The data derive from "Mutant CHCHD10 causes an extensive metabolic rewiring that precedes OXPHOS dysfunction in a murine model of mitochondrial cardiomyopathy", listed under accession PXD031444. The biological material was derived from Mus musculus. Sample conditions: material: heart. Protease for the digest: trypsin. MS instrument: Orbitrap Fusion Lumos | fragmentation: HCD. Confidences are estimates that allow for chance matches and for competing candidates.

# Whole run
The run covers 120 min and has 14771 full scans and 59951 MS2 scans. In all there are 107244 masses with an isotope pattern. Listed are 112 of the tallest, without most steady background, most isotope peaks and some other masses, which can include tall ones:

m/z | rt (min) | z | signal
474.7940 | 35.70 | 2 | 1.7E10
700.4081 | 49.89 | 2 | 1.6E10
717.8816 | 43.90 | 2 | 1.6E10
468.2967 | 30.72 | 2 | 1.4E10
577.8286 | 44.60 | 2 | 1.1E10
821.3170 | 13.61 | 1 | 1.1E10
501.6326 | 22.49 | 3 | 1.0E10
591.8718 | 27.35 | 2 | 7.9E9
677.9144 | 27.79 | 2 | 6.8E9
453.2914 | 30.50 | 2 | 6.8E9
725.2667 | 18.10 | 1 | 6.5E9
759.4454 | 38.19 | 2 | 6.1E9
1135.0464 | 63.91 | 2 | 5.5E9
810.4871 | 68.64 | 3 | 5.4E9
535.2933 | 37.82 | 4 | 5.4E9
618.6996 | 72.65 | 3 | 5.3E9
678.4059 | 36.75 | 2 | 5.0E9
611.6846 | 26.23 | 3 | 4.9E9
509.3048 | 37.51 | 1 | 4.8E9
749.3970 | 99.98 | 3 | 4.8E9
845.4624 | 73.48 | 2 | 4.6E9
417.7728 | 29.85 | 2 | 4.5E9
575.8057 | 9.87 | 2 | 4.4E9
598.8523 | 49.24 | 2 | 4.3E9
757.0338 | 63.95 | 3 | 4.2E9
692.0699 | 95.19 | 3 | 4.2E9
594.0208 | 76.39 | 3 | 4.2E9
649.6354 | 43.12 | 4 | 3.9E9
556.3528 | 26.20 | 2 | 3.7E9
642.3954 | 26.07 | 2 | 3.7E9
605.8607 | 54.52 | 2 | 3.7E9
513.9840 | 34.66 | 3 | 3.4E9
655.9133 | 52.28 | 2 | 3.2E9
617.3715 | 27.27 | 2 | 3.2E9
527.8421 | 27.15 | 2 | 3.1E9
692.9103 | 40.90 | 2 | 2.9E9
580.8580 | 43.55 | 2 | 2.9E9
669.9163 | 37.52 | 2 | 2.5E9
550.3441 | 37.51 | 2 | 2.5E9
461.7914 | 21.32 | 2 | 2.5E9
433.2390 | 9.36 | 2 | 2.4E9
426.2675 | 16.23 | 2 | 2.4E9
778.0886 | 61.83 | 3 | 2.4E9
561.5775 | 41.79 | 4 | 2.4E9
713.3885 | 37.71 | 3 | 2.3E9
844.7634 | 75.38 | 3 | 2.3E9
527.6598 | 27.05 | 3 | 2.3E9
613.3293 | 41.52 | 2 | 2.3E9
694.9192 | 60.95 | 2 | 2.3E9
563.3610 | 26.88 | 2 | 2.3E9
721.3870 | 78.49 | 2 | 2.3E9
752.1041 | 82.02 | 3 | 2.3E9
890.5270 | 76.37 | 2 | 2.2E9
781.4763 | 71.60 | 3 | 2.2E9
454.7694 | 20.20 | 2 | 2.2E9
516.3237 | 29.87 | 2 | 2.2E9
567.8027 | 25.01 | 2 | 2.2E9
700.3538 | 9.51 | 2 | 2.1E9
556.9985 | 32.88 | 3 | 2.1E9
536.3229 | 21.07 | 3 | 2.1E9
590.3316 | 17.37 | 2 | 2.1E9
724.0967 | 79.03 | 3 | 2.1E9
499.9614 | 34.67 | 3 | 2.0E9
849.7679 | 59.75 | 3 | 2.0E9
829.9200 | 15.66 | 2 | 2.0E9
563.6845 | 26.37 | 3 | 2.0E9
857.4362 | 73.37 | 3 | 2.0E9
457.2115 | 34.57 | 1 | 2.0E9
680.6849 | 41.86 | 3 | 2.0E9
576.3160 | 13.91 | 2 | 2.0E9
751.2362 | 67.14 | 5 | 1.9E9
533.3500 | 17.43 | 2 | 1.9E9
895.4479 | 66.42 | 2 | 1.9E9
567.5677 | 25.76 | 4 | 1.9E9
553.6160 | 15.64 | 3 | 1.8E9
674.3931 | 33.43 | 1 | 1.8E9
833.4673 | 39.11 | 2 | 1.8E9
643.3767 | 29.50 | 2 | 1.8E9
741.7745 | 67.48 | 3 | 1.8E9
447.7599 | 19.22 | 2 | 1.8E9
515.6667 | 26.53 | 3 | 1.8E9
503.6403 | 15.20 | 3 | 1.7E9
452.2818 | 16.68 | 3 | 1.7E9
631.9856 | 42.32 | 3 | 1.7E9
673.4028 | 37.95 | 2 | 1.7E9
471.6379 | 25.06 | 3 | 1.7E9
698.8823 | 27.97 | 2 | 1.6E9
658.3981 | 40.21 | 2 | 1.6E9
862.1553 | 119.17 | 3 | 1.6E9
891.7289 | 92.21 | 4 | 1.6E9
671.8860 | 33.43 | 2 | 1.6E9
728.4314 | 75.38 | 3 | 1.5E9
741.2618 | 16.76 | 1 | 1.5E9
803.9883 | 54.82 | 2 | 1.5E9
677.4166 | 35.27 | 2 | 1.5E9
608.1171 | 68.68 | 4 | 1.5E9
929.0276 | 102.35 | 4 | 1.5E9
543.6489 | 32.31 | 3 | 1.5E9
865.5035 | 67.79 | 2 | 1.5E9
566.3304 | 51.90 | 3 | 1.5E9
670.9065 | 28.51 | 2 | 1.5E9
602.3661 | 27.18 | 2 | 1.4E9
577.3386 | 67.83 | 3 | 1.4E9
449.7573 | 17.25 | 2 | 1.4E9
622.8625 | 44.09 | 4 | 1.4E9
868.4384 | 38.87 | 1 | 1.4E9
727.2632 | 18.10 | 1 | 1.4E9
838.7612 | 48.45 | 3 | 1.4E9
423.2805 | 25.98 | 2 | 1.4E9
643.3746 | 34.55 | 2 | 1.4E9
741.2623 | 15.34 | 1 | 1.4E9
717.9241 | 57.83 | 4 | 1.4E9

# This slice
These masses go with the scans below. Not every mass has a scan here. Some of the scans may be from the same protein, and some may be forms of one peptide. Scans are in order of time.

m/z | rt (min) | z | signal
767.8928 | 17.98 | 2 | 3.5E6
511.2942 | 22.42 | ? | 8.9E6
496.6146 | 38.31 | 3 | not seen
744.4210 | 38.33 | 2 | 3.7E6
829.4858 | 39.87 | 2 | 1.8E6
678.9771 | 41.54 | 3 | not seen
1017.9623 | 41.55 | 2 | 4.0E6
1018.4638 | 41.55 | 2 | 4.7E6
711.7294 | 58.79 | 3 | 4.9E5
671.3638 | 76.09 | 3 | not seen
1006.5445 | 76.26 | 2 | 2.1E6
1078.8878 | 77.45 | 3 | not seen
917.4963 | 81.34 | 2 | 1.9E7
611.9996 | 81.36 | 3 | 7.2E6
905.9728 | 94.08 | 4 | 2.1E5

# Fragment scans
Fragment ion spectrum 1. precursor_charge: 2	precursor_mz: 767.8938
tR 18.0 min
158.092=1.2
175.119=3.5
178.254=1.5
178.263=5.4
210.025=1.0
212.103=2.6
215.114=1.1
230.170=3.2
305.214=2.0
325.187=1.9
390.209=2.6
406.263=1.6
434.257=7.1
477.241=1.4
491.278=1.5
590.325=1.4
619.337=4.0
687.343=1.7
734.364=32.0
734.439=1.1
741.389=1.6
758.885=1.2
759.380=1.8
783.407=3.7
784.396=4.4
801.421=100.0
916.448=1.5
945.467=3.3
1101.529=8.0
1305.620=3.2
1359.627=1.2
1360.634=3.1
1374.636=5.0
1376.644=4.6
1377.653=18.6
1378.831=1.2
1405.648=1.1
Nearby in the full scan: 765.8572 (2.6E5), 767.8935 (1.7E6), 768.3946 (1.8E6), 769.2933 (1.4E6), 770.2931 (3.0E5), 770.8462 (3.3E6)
Peak assignments: 158.092 y1-NH3 | 175.119 y1 | 212.103 internal-PN | 215.114 y2-NH3 | 305.214 whole tag | 325.187 internal-PNL | 390.209 y4 | 406.263 a1 | 434.257 b1 | 477.241 y5 | 491.278 b2 | 590.325 y6 | 619.337 b3 | 687.343 y7-NH3 | 734.364 b4 | 758.885 prec-H2O(2+) | 759.380 prec-NH3(2+) | 783.407 y8-H2O | 784.396 y8-NH3 | 801.421 y8 | 916.448 y9 | 945.467 b6 | 1101.529 y11
Interpretation: (tmtpro)-EGQDPNLSSAGR - 0.99
From: Papilin (Papln, Q9EPX2)

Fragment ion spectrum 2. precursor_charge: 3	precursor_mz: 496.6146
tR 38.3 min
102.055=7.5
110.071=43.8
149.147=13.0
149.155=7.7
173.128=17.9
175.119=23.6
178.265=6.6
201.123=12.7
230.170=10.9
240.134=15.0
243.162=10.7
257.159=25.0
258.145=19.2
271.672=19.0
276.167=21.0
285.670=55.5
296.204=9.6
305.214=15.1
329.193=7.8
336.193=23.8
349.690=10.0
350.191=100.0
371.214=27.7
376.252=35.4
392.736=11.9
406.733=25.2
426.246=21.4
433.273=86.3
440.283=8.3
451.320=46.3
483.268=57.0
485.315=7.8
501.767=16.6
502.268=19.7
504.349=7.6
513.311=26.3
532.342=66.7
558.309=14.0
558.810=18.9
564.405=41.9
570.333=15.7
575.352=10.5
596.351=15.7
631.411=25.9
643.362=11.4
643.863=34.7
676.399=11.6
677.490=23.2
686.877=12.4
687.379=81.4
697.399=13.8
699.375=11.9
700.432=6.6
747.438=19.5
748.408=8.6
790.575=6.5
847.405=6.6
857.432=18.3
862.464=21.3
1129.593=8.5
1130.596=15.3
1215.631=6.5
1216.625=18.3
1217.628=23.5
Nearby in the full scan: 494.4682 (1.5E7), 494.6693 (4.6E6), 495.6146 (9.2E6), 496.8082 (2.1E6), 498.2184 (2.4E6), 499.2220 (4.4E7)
Peak assignments: 175.119 y1 | 305.214 whole tag | 329.193 y3 | 426.246 y4 | 433.273 b1 | 483.268 y5 | 504.349 a2 | 532.342 b2 | 596.351 y6 | 631.411 b3 | 697.399 y7 | 857.432 y8
Interpretation: (tmtpro)-QVVC(cam)TIGPPGR - 0.99
From: Papilin (Papln, Q9EPX2)

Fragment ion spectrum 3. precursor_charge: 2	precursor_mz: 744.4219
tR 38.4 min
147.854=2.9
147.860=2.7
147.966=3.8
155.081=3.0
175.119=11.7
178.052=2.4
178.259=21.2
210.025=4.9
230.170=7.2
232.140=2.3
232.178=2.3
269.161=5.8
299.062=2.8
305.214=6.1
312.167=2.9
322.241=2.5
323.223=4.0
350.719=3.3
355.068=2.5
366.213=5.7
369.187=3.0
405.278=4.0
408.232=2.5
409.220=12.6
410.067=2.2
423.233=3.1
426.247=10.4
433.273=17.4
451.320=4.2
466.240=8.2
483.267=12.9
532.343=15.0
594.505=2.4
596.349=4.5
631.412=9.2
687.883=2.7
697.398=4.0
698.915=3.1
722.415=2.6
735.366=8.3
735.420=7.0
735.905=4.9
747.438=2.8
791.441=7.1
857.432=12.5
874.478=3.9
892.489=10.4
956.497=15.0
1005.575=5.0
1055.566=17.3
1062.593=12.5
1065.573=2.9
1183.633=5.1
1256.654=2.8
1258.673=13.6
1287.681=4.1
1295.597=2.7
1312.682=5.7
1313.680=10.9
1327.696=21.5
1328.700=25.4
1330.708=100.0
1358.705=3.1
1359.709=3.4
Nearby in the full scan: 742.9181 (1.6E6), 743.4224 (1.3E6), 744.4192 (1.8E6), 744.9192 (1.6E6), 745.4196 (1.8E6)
The same neutral mass as scan 2, at another charge and at about the same time. The peaks in common include scan 2's b2, b3, y1, y4, y5, y6, y7 and y8.
Peak assignments: 175.119 y1 | 232.140 y2 | 305.214 whole tag | 312.167 y3-NH3 | 405.278 a1 | 409.220 y4-NH3 | 426.247 y4 | 433.273 b1 | 466.240 y5-NH3 | 483.267 y5 | 532.343 b2 | 596.349 y6 | 631.412 b3 | 697.398 y7 | 735.420 prec-H2O(2+) | 735.905 prec-NH3(2+) | 791.441 b4 | 857.432 y8 | 874.478 b5-H2O | 892.489 b5 | 956.497 y9 | 1005.575 b6 | 1055.566 y10 | 1062.593 b7
Interpretation: (tmtpro)-QVVC(cam)TIGPPGR - 0.99
From: Papilin (Papln, Q9EPX2)

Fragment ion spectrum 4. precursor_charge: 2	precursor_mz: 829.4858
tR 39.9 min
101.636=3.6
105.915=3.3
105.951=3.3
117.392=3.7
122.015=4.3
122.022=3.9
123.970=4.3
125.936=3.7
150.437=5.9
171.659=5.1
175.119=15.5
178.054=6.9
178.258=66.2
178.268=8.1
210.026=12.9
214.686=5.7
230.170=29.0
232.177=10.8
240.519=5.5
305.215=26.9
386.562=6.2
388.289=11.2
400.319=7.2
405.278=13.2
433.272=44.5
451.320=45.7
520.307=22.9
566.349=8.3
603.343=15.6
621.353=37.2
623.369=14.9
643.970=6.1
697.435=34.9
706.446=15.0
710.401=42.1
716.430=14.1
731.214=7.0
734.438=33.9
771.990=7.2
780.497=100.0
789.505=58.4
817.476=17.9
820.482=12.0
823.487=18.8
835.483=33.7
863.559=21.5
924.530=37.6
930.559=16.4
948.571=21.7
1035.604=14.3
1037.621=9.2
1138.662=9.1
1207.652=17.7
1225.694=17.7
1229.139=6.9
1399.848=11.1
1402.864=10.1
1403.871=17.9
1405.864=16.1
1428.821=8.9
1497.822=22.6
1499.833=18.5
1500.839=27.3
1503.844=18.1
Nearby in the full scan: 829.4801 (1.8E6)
Peak assignments: 305.215 whole tag | 405.278 a1 | 433.272 b1 | 451.320 y1 | 520.307 b2 | 566.349 y2 | 603.343 b3-H2O | 621.353 b3 | 623.369 y3 | 706.446 a4 | 710.401 y4 | 716.430 b4-H2O | 734.438 b4 | 817.476 b5-H2O | 820.482 prec-H2O(2+) | 823.487 y5 | 835.483 b5 | 924.530 y6 | 930.559 b6-H2O | 948.571 b6 | 1035.604 b7 | 1037.621 y7 | 1138.662 y8 | 1207.652 b9 | 1225.694 y9
Interpretation: (tmtpro)-QSTITISGDK(tmtpro) - 0.99
From: Phosphatidylinositol-glycan-specific phospholipase D (Gpld1, O70362)

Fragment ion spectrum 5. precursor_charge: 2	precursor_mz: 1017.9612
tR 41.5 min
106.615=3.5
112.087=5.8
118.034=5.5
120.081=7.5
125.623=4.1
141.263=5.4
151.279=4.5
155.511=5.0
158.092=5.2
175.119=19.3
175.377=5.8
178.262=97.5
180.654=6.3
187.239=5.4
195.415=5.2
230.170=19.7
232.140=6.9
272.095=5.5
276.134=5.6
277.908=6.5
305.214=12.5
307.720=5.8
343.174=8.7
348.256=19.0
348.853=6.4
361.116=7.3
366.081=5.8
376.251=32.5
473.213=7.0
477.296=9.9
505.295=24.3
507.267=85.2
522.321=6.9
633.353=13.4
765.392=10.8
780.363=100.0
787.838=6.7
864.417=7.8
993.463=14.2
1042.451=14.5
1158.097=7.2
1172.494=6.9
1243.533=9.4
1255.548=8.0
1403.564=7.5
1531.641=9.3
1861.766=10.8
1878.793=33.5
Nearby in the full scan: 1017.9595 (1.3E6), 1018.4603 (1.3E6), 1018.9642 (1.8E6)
Peak assignments: 112.087 R-NH3 immonium | 120.081 F immonium | 158.092 y1-NH3 | 175.119 y1 | 232.140 y2 | 276.134 internal-FQ | 305.214 whole tag | 343.174 y3-NH3 | 348.256 a1 | 361.116 internal-C(cam)AE | 376.251 b1 | 477.296 a2 | 505.295 b2 | 507.267 y4 | 633.353 b3 | 780.363 y7 | 864.417 b5 | 993.463 b6 | 1042.451 y9 | 1255.548 b8
Interpretation: (tmtpro)-AEQC(cam)AEFDGTDFQGR - 0.99
From: Papilin (Papln, Q9EPX2)

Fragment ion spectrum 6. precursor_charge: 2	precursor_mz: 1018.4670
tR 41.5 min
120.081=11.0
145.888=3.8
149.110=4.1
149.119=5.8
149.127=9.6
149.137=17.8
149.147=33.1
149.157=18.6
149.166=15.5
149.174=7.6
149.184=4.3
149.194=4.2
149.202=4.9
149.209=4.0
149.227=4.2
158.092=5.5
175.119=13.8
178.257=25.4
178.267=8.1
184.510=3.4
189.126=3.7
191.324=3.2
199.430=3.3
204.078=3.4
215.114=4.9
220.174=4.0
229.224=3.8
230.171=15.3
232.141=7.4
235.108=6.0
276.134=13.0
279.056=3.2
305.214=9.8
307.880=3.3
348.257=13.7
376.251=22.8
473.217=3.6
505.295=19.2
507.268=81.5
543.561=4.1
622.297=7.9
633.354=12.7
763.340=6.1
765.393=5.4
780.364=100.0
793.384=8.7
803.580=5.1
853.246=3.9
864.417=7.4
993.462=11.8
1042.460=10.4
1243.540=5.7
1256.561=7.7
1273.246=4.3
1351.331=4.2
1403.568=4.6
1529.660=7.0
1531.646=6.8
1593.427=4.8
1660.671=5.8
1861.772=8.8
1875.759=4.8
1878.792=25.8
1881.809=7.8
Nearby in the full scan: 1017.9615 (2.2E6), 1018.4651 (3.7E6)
Peak assignments: 120.081 F immonium | 158.092 y1-NH3 | 175.119 y1 | 215.114 y2-NH3 | 232.141 y2 | 276.134 internal-FQ | 305.214 whole tag | 348.257 a1 | 376.251 b1 | 505.295 b2 | 507.268 y4 | 622.297 y5 | 633.354 b3 | 763.340 y7-NH3 | 765.393 a4 | 780.364 y7 | 793.384 b4 | 864.417 b5 | 993.462 b6 | 1042.460 y9
Interpretation: (tmtpro)-AEQC(cam)AEFDGTDFQGR at M+1 - 0.99
From: Papilin (Papln, Q9EPX2)

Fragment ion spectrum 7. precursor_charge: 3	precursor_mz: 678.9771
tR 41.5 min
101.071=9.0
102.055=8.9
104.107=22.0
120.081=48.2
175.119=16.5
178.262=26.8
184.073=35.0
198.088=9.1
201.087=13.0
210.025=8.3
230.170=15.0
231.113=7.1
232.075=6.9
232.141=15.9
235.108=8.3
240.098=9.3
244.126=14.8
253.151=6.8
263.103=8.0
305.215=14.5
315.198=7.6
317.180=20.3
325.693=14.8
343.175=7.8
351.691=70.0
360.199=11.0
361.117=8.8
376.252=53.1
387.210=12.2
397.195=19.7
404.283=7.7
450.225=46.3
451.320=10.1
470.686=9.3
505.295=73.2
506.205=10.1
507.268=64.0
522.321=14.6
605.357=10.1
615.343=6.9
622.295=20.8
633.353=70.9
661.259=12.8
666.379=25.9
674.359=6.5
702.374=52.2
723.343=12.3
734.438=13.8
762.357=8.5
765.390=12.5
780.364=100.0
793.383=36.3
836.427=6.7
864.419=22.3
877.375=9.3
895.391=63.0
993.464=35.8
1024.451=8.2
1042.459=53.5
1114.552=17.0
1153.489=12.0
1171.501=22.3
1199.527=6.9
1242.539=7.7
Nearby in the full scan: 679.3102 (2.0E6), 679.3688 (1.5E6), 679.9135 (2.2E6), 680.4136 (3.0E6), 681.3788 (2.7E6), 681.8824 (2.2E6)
The same neutral mass as scan 5, in a different charge state and at about the same time. Shared peaks include that scan's b3, b5, b6, y1, y2, y4, y7 and y9.
Peak assignments: 101.071 Q immonium | 102.055 E immonium | 120.081 F immonium | 175.119 y1 | 201.087 internal-AE | 232.075 internal-C(cam)A | 232.141 y2 | 235.108 internal-FD-CO | 263.103 internal-FD | 305.215 whole tag | 343.175 y3-NH3 | 360.199 y3 | 361.117 internal-C(cam)AE | 376.252 b1 | 505.295 b2 | 507.268 y4 | 605.357 a3 | 615.343 b3-H2O | 622.295 y5 | 633.353 b3 | 723.343 y6 | 762.357 y7-H2O | 765.390 a4 | 780.364 y7 | 793.383 b4 | 836.427 a5 | 864.419 b5 | 877.375 y8-H2O | 895.391 y8 | 993.464 b6 | 1024.451 y9-H2O | 1042.459 y9 | 1153.489 y10-H2O | 1171.501 y10 | 1242.539 y11
Interpretation: (tmtpro)-AEQC(cam)AEFDGTDFQGR - 0.99
From: Papilin (Papln, Q9EPX2)

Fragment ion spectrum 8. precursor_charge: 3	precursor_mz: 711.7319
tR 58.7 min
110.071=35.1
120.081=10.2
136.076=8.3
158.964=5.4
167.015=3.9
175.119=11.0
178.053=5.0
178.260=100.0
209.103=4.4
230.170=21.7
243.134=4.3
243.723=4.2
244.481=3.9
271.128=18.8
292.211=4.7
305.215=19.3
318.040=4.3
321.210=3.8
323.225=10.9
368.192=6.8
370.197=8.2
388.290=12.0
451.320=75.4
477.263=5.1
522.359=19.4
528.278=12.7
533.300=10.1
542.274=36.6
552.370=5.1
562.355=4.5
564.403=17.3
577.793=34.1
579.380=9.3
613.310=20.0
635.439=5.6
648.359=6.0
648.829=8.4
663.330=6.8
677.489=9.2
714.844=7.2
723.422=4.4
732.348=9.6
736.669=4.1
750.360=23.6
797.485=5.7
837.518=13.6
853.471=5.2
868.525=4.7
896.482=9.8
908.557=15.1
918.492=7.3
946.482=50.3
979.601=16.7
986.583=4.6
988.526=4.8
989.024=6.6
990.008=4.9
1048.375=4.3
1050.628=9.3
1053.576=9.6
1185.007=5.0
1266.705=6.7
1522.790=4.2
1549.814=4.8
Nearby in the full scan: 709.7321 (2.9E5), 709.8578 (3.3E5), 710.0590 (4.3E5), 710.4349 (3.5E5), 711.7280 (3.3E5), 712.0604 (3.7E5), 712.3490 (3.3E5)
Peak assignments: 110.071 H immonium | 209.103 internal-HA | 305.215 whole tag | 451.320 y1 | 477.263 b2 | 542.274 b8(2+) | 564.403 y2 | 577.793 b9(2+) | 613.310 b10(2+) | 648.829 b11(2+) | 663.330 b4 | 677.489 y3 | 732.348 b5-H2O | 750.360 b5 | 837.518 y4 | 908.557 y5 | 918.492 a7 | 946.482 b7 | 979.601 y6 | 1050.628 y7
Interpretation: (tmtpro)-GDEGSPVHAAAC(cam)LLK(tmtpro) - 0.90
From: Papilin (Papln, Q9EPX2)

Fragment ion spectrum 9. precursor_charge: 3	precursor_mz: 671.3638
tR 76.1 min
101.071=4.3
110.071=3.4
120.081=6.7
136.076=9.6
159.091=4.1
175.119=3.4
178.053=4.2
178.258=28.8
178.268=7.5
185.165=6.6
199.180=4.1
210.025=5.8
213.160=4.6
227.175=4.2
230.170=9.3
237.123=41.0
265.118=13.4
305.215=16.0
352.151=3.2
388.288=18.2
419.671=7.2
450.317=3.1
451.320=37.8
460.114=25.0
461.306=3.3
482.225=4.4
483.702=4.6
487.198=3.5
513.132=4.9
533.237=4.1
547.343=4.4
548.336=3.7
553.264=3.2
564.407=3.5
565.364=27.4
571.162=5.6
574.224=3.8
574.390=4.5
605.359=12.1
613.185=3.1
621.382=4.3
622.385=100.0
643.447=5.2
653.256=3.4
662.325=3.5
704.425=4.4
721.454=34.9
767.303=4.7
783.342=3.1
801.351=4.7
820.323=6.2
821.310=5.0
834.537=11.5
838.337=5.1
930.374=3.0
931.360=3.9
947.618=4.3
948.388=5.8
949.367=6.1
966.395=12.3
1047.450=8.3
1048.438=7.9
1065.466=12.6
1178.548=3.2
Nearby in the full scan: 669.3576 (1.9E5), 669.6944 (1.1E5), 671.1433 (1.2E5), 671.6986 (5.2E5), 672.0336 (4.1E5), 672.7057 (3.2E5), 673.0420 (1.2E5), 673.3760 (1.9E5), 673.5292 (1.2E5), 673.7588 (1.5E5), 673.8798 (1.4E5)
Peak assignments: 101.071 Q immonium | 136.076 Y immonium | 159.091 W immonium | 185.165 internal-VI-CO | 199.180 internal-IL-CO | 213.160 internal-VI | 227.175 internal-IL | 237.123 a2 | 265.118 b2 | 305.215 whole tag | 352.151 b3 | 451.320 y1 | 487.198 internal-WDNA | 548.336 y2-NH3 | 565.364 y2 | 605.359 y3-NH3 | 622.385 y3 | 653.256 b5 | 704.425 y4-NH3 | 721.454 y4 | 767.303 b6 | 820.323 b7-H2O | 821.310 b7-NH3 | 834.537 y5 | 838.337 b7 | 947.618 y6 | 948.388 b8-H2O | 949.367 b8-NH3 | 966.395 b8 | 1047.450 b9-H2O | 1048.438 b9-NH3 | 1065.466 b9 | 1178.548 b10
Interpretation: TYSWDNAQVILVGNK(tmtpro) - 0.95; else TYSWDNAQVLLVGNK(tmtpro) - 0.05
From: Ras-related protein Rab-3D (Rab3d, P35276) (or a close relative)

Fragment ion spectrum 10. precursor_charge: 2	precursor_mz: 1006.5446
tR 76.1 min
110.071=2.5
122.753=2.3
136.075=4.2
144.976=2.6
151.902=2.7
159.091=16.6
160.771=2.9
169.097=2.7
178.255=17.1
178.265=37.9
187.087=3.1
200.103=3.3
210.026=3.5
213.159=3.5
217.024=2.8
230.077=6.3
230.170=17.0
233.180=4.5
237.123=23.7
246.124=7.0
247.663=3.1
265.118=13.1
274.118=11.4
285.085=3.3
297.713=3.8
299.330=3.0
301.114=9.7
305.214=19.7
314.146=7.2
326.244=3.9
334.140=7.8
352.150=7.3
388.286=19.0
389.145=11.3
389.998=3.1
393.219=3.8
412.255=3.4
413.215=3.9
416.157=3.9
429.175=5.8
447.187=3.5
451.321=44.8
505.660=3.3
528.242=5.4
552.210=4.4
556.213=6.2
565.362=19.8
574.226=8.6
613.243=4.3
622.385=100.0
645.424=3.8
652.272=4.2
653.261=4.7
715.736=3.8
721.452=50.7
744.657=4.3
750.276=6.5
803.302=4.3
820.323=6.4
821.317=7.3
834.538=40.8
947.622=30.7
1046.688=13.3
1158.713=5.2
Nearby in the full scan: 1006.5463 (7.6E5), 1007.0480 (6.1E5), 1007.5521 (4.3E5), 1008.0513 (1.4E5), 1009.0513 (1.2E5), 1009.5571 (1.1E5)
Same neutral mass as scan 9, at another charge and at about the same time. Shared peaks include scan 9's b3, b5, y1, y2, y3, y4, y5 and y6.
Peak assignments: 136.075 Y immonium | 159.091 W immonium | 200.103 internal-AQ | 213.159 internal-VI | 230.077 internal-DN | 237.123 a2 | 246.124 internal-SW-CO | 265.118 b2 | 274.118 internal-SW | 301.114 internal-DNA | 305.214 whole tag | 314.146 internal-NAQ | 326.244 internal-VIL | 334.140 b3-H2O | 352.150 b3 | 389.145 internal-SWD | 412.255 internal-AQVI | 413.215 internal-NAQV | 416.157 internal-WDN | 429.175 internal-DNAQ | 451.321 y1 | 552.210 internal-YSWD | 565.362 y2 | 622.385 y3 | 653.261 b5 | 721.452 y4 | 750.276 b6-NH3 | 820.323 b7-H2O | 821.317 b7-NH3 | 834.538 y5 | 947.622 y6 | 1046.688 y7
Interpretation: TYSWDNAQVILVGNK(tmtpro) - 0.95; else TYSWDNAQVLLVGNK(tmtpro) - 0.05
From: Ras-related protein Rab-3D (Rab3d, P35276) (or a close relative)

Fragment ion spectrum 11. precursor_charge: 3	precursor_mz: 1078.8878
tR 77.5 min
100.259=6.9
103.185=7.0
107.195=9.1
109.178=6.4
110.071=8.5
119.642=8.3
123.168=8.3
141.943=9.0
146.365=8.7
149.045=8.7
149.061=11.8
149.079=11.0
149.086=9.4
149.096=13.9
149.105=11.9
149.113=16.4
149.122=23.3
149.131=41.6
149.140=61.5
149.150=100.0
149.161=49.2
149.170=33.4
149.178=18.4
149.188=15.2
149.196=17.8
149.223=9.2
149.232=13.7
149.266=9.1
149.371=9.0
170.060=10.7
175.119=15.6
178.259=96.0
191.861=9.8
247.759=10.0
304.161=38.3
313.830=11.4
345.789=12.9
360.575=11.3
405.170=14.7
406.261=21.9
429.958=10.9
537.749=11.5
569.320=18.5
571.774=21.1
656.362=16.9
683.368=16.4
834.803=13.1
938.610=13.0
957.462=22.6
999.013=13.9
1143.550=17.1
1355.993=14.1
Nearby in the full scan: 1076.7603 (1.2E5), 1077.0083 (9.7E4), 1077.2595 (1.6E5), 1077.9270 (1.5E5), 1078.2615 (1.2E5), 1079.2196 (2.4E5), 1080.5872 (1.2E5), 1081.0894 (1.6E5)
Peak assignments: 175.119 y1 | 304.161 y2 | 406.261 b1 | 569.320 b2 | 656.362 b3 | 957.462 b5
Interpretation: (tmtpro)-TYSWDNAQVILVGNK(tmtpro)C(cam)DLEDER at M+1 - 0.90
From: Ras-related protein Rab-3D (Rab3d, P35276)

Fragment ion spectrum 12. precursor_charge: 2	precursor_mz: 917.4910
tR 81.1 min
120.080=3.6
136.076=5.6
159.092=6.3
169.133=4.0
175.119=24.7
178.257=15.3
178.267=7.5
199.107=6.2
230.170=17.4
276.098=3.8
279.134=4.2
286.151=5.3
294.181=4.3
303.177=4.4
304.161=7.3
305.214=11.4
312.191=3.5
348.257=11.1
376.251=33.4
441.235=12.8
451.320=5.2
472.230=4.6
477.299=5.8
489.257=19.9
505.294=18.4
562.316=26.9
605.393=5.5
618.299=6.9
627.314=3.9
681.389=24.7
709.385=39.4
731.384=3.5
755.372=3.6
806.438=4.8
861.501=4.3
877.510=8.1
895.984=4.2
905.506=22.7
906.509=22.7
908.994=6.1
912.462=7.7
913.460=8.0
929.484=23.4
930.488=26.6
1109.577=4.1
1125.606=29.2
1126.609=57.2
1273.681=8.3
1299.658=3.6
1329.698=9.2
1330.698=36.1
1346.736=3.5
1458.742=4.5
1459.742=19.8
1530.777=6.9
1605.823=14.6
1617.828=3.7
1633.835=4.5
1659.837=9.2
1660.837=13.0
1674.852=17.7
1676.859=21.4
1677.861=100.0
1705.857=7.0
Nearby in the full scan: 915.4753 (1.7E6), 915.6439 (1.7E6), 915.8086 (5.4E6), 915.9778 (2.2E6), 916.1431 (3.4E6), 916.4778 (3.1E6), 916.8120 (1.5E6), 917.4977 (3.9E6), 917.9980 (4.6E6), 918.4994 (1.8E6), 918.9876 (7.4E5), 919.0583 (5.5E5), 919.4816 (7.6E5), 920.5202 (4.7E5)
Peak assignments: 120.080 F immonium | 159.092 W immonium | 175.119 y1 | 286.151 y2-NH3 | 294.181 internal-PVP | 303.177 y2 | 305.214 whole tag | 312.191 internal-PTI | 348.257 a1 | 376.251 b1 | 441.235 internal-PTIE | 472.230 y3-NH3 | 477.299 a2 | 489.257 y3 | 505.294 b2 | 562.316 b3 | 618.299 y4 | 627.314 internal-PTIEW | 681.389 a4 | 709.385 b4 | 731.384 y5 | 755.372 internal-PTIEWQ | 806.438 b5 | 877.510 a6 | 905.506 b6 | 906.509 b6+i | 912.462 y7-NH3 | 913.460 y7-NH3+i | 929.484 y7 | 930.488 y7+i | 1125.606 y9 | 1329.698 y11 | 1458.742 y12
Interpretation: (tmtpro)-AEGFPVPTIEWQR - 0.90
From: Papilin (Papln, Q9EPX2)

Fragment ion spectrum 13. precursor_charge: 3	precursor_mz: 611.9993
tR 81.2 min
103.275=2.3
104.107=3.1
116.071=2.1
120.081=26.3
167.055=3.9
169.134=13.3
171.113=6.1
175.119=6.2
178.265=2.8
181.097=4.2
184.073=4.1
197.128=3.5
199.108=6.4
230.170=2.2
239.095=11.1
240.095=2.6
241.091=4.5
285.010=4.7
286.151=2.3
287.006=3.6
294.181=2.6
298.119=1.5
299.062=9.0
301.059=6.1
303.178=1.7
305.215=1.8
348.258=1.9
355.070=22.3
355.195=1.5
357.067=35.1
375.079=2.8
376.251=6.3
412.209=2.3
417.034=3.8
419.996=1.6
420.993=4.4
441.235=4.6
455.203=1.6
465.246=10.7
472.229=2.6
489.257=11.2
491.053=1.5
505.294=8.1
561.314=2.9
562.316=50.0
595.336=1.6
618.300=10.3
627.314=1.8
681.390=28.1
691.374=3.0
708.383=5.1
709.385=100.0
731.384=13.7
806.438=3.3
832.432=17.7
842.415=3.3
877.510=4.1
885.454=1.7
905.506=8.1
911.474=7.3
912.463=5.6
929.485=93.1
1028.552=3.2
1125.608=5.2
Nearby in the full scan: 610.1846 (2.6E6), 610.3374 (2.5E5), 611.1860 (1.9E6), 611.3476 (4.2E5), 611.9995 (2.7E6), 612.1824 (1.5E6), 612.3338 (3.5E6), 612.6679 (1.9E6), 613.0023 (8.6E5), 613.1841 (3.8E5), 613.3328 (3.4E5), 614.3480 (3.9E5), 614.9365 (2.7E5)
Same neutral mass as scan 12, in a different charge state and at about the same time. Recurring here: scan 12's b6, y1, y2, y3, y4, y5, y7 and y9.
Peak assignments: 120.081 F immonium | 169.134 internal-PV-CO | 171.113 internal-PT-CO | 175.119 y1 | 181.097 internal-PT-H2O | 197.128 internal-PV | 199.108 internal-PT | 286.151 y2-NH3 | 294.181 internal-PVP | 303.178 y2 | 305.215 whole tag | 348.258 a1 | 376.251 b1 | 441.235 internal-PTIE | 465.246 y7(2+) | 472.229 y3-NH3 | 489.257 y3 | 505.294 b2 | 562.316 b3 | 618.300 y4 | 627.314 internal-PTIEW | 681.390 a4 | 691.374 b4-H2O | 709.385 b4 | 731.384 y5 | 806.438 b5 | 832.432 y6 | 877.510 a6 | 905.506 b6 | 911.474 y7-H2O | 912.463 y7-NH3 | 929.485 y7 | 1028.552 y8 | 1125.608 y9
Interpretation: (tmtpro)-AEGFPVPTIEWQR - 0.99
From: Papilin (Papln, Q9EPX2)

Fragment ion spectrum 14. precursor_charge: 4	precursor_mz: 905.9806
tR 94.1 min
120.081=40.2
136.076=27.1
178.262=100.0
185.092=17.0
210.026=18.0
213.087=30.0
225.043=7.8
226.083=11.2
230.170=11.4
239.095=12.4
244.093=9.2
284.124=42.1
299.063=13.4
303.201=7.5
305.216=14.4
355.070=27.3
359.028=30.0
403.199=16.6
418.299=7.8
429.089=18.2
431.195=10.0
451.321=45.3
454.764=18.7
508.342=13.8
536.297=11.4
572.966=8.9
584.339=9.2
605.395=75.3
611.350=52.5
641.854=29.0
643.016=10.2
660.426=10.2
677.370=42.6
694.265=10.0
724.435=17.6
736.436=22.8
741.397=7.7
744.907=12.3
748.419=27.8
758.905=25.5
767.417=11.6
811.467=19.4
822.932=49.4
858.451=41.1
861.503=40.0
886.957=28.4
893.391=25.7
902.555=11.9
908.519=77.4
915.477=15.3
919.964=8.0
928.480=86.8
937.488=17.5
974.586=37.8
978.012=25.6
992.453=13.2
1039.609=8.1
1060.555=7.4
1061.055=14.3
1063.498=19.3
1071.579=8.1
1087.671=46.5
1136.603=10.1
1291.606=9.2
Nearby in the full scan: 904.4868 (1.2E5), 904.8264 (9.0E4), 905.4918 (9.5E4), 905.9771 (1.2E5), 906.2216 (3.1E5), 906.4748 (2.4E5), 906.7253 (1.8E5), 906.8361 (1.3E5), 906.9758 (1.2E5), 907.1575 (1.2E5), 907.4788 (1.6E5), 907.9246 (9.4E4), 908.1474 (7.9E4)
Peak assignments: 120.081 F immonium | 136.076 Y immonium | 185.092 internal-PS | 213.087 internal-PD | 244.093 internal-QD | 284.124 internal-PDA | 305.216 whole tag | 431.195 internal-FPDA | 451.321 y1 | 454.764 y5(2+) | 536.297 y6(2+) | 584.339 b7(2+) | 611.350 y2 | 641.854 b8(2+) | 660.426 b3 | 677.370 b9(2+) | 724.435 y3 | 758.905 b10(2+) | 811.467 y4 | 822.932 b11(2+) | 858.451 b12(2+) | 886.957 b13(2+) | 902.555 b5 | 908.519 y5 | 928.480 b14-H2O(2+) | 937.488 b14(2+) | 978.012 b15-H2O(2+) | 1039.609 b6 | 1060.555 b16(2+) | 1061.055 b16(2+)+i | 1071.579 y6
Interpretation: (tmtpro)-ELILEHQDAYQAGTVFPDAFYPSIC(cam)K(tmtpro) - 0.90
From: Phosphatidylinositol-glycan-specific phospholipase D (Gpld1, O70362)

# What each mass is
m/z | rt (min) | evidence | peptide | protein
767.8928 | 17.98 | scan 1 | (tmtpro)-EGQDPNLSSAGR | Papln
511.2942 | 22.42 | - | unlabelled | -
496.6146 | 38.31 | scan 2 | (tmtpro)-QVVC(cam)TIGPPGR | Papln
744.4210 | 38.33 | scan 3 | (tmtpro)-QVVC(cam)TIGPPGR | Papln
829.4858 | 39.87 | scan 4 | (tmtpro)-QSTITISGDK(tmtpro) | Gpld1
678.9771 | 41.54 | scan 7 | (tmtpro)-AEQC(cam)AEFDGTDFQGR | Papln
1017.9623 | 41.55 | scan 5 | (tmtpro)-AEQC(cam)AEFDGTDFQGR | Papln
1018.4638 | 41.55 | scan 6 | (tmtpro)-AEQC(cam)AEFDGTDFQGR at M+1 | Papln
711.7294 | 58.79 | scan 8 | (tmtpro)-GDEGSPVHAAAC(cam)LLK(tmtpro) | Papln
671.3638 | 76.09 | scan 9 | TYSWDNAQVILVGNK(tmtpro) | Rab3d (or a close relative)
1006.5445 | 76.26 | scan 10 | TYSWDNAQVILVGNK(tmtpro) | Rab3d (or a close relative)
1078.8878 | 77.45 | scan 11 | (tmtpro)-TYSWDNAQVILVGNK(tmtpro)C(cam)DLEDER at M+1 | Rab3d
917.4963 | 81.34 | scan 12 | (tmtpro)-AEGFPVPTIEWQR | Papln
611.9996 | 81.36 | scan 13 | (tmtpro)-AEGFPVPTIEWQR | Papln
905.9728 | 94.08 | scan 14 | (tmtpro)-ELILEHQDAYQAGTVFPDAFYPSIC(cam)K(tmtpro) | Gpld1

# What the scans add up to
- Scans 1, 2, 3, 5, 6, 7, 8, 12 and 13: 5 peptides of Papilin (Papln, Q9EPX2). These scans cover residues 89-103, 453-467, 509-519, 591-602 and 1067-1079 of its 1280 residues.
- Scans 4 and 14: 2 peptides of Phosphatidylinositol-glycan-specific phospholipase D (Gpld1, O70362). These scans cover residues 51-76 and 629-638 of its 837 residues.
- Scans 9, 10 and 11: 2 peptides of Ras-related protein Rab-3D (Rab3d, P35276). These scans cover residues 122-143 of its 219 residues. 1 of the peptides could also come from a close relative.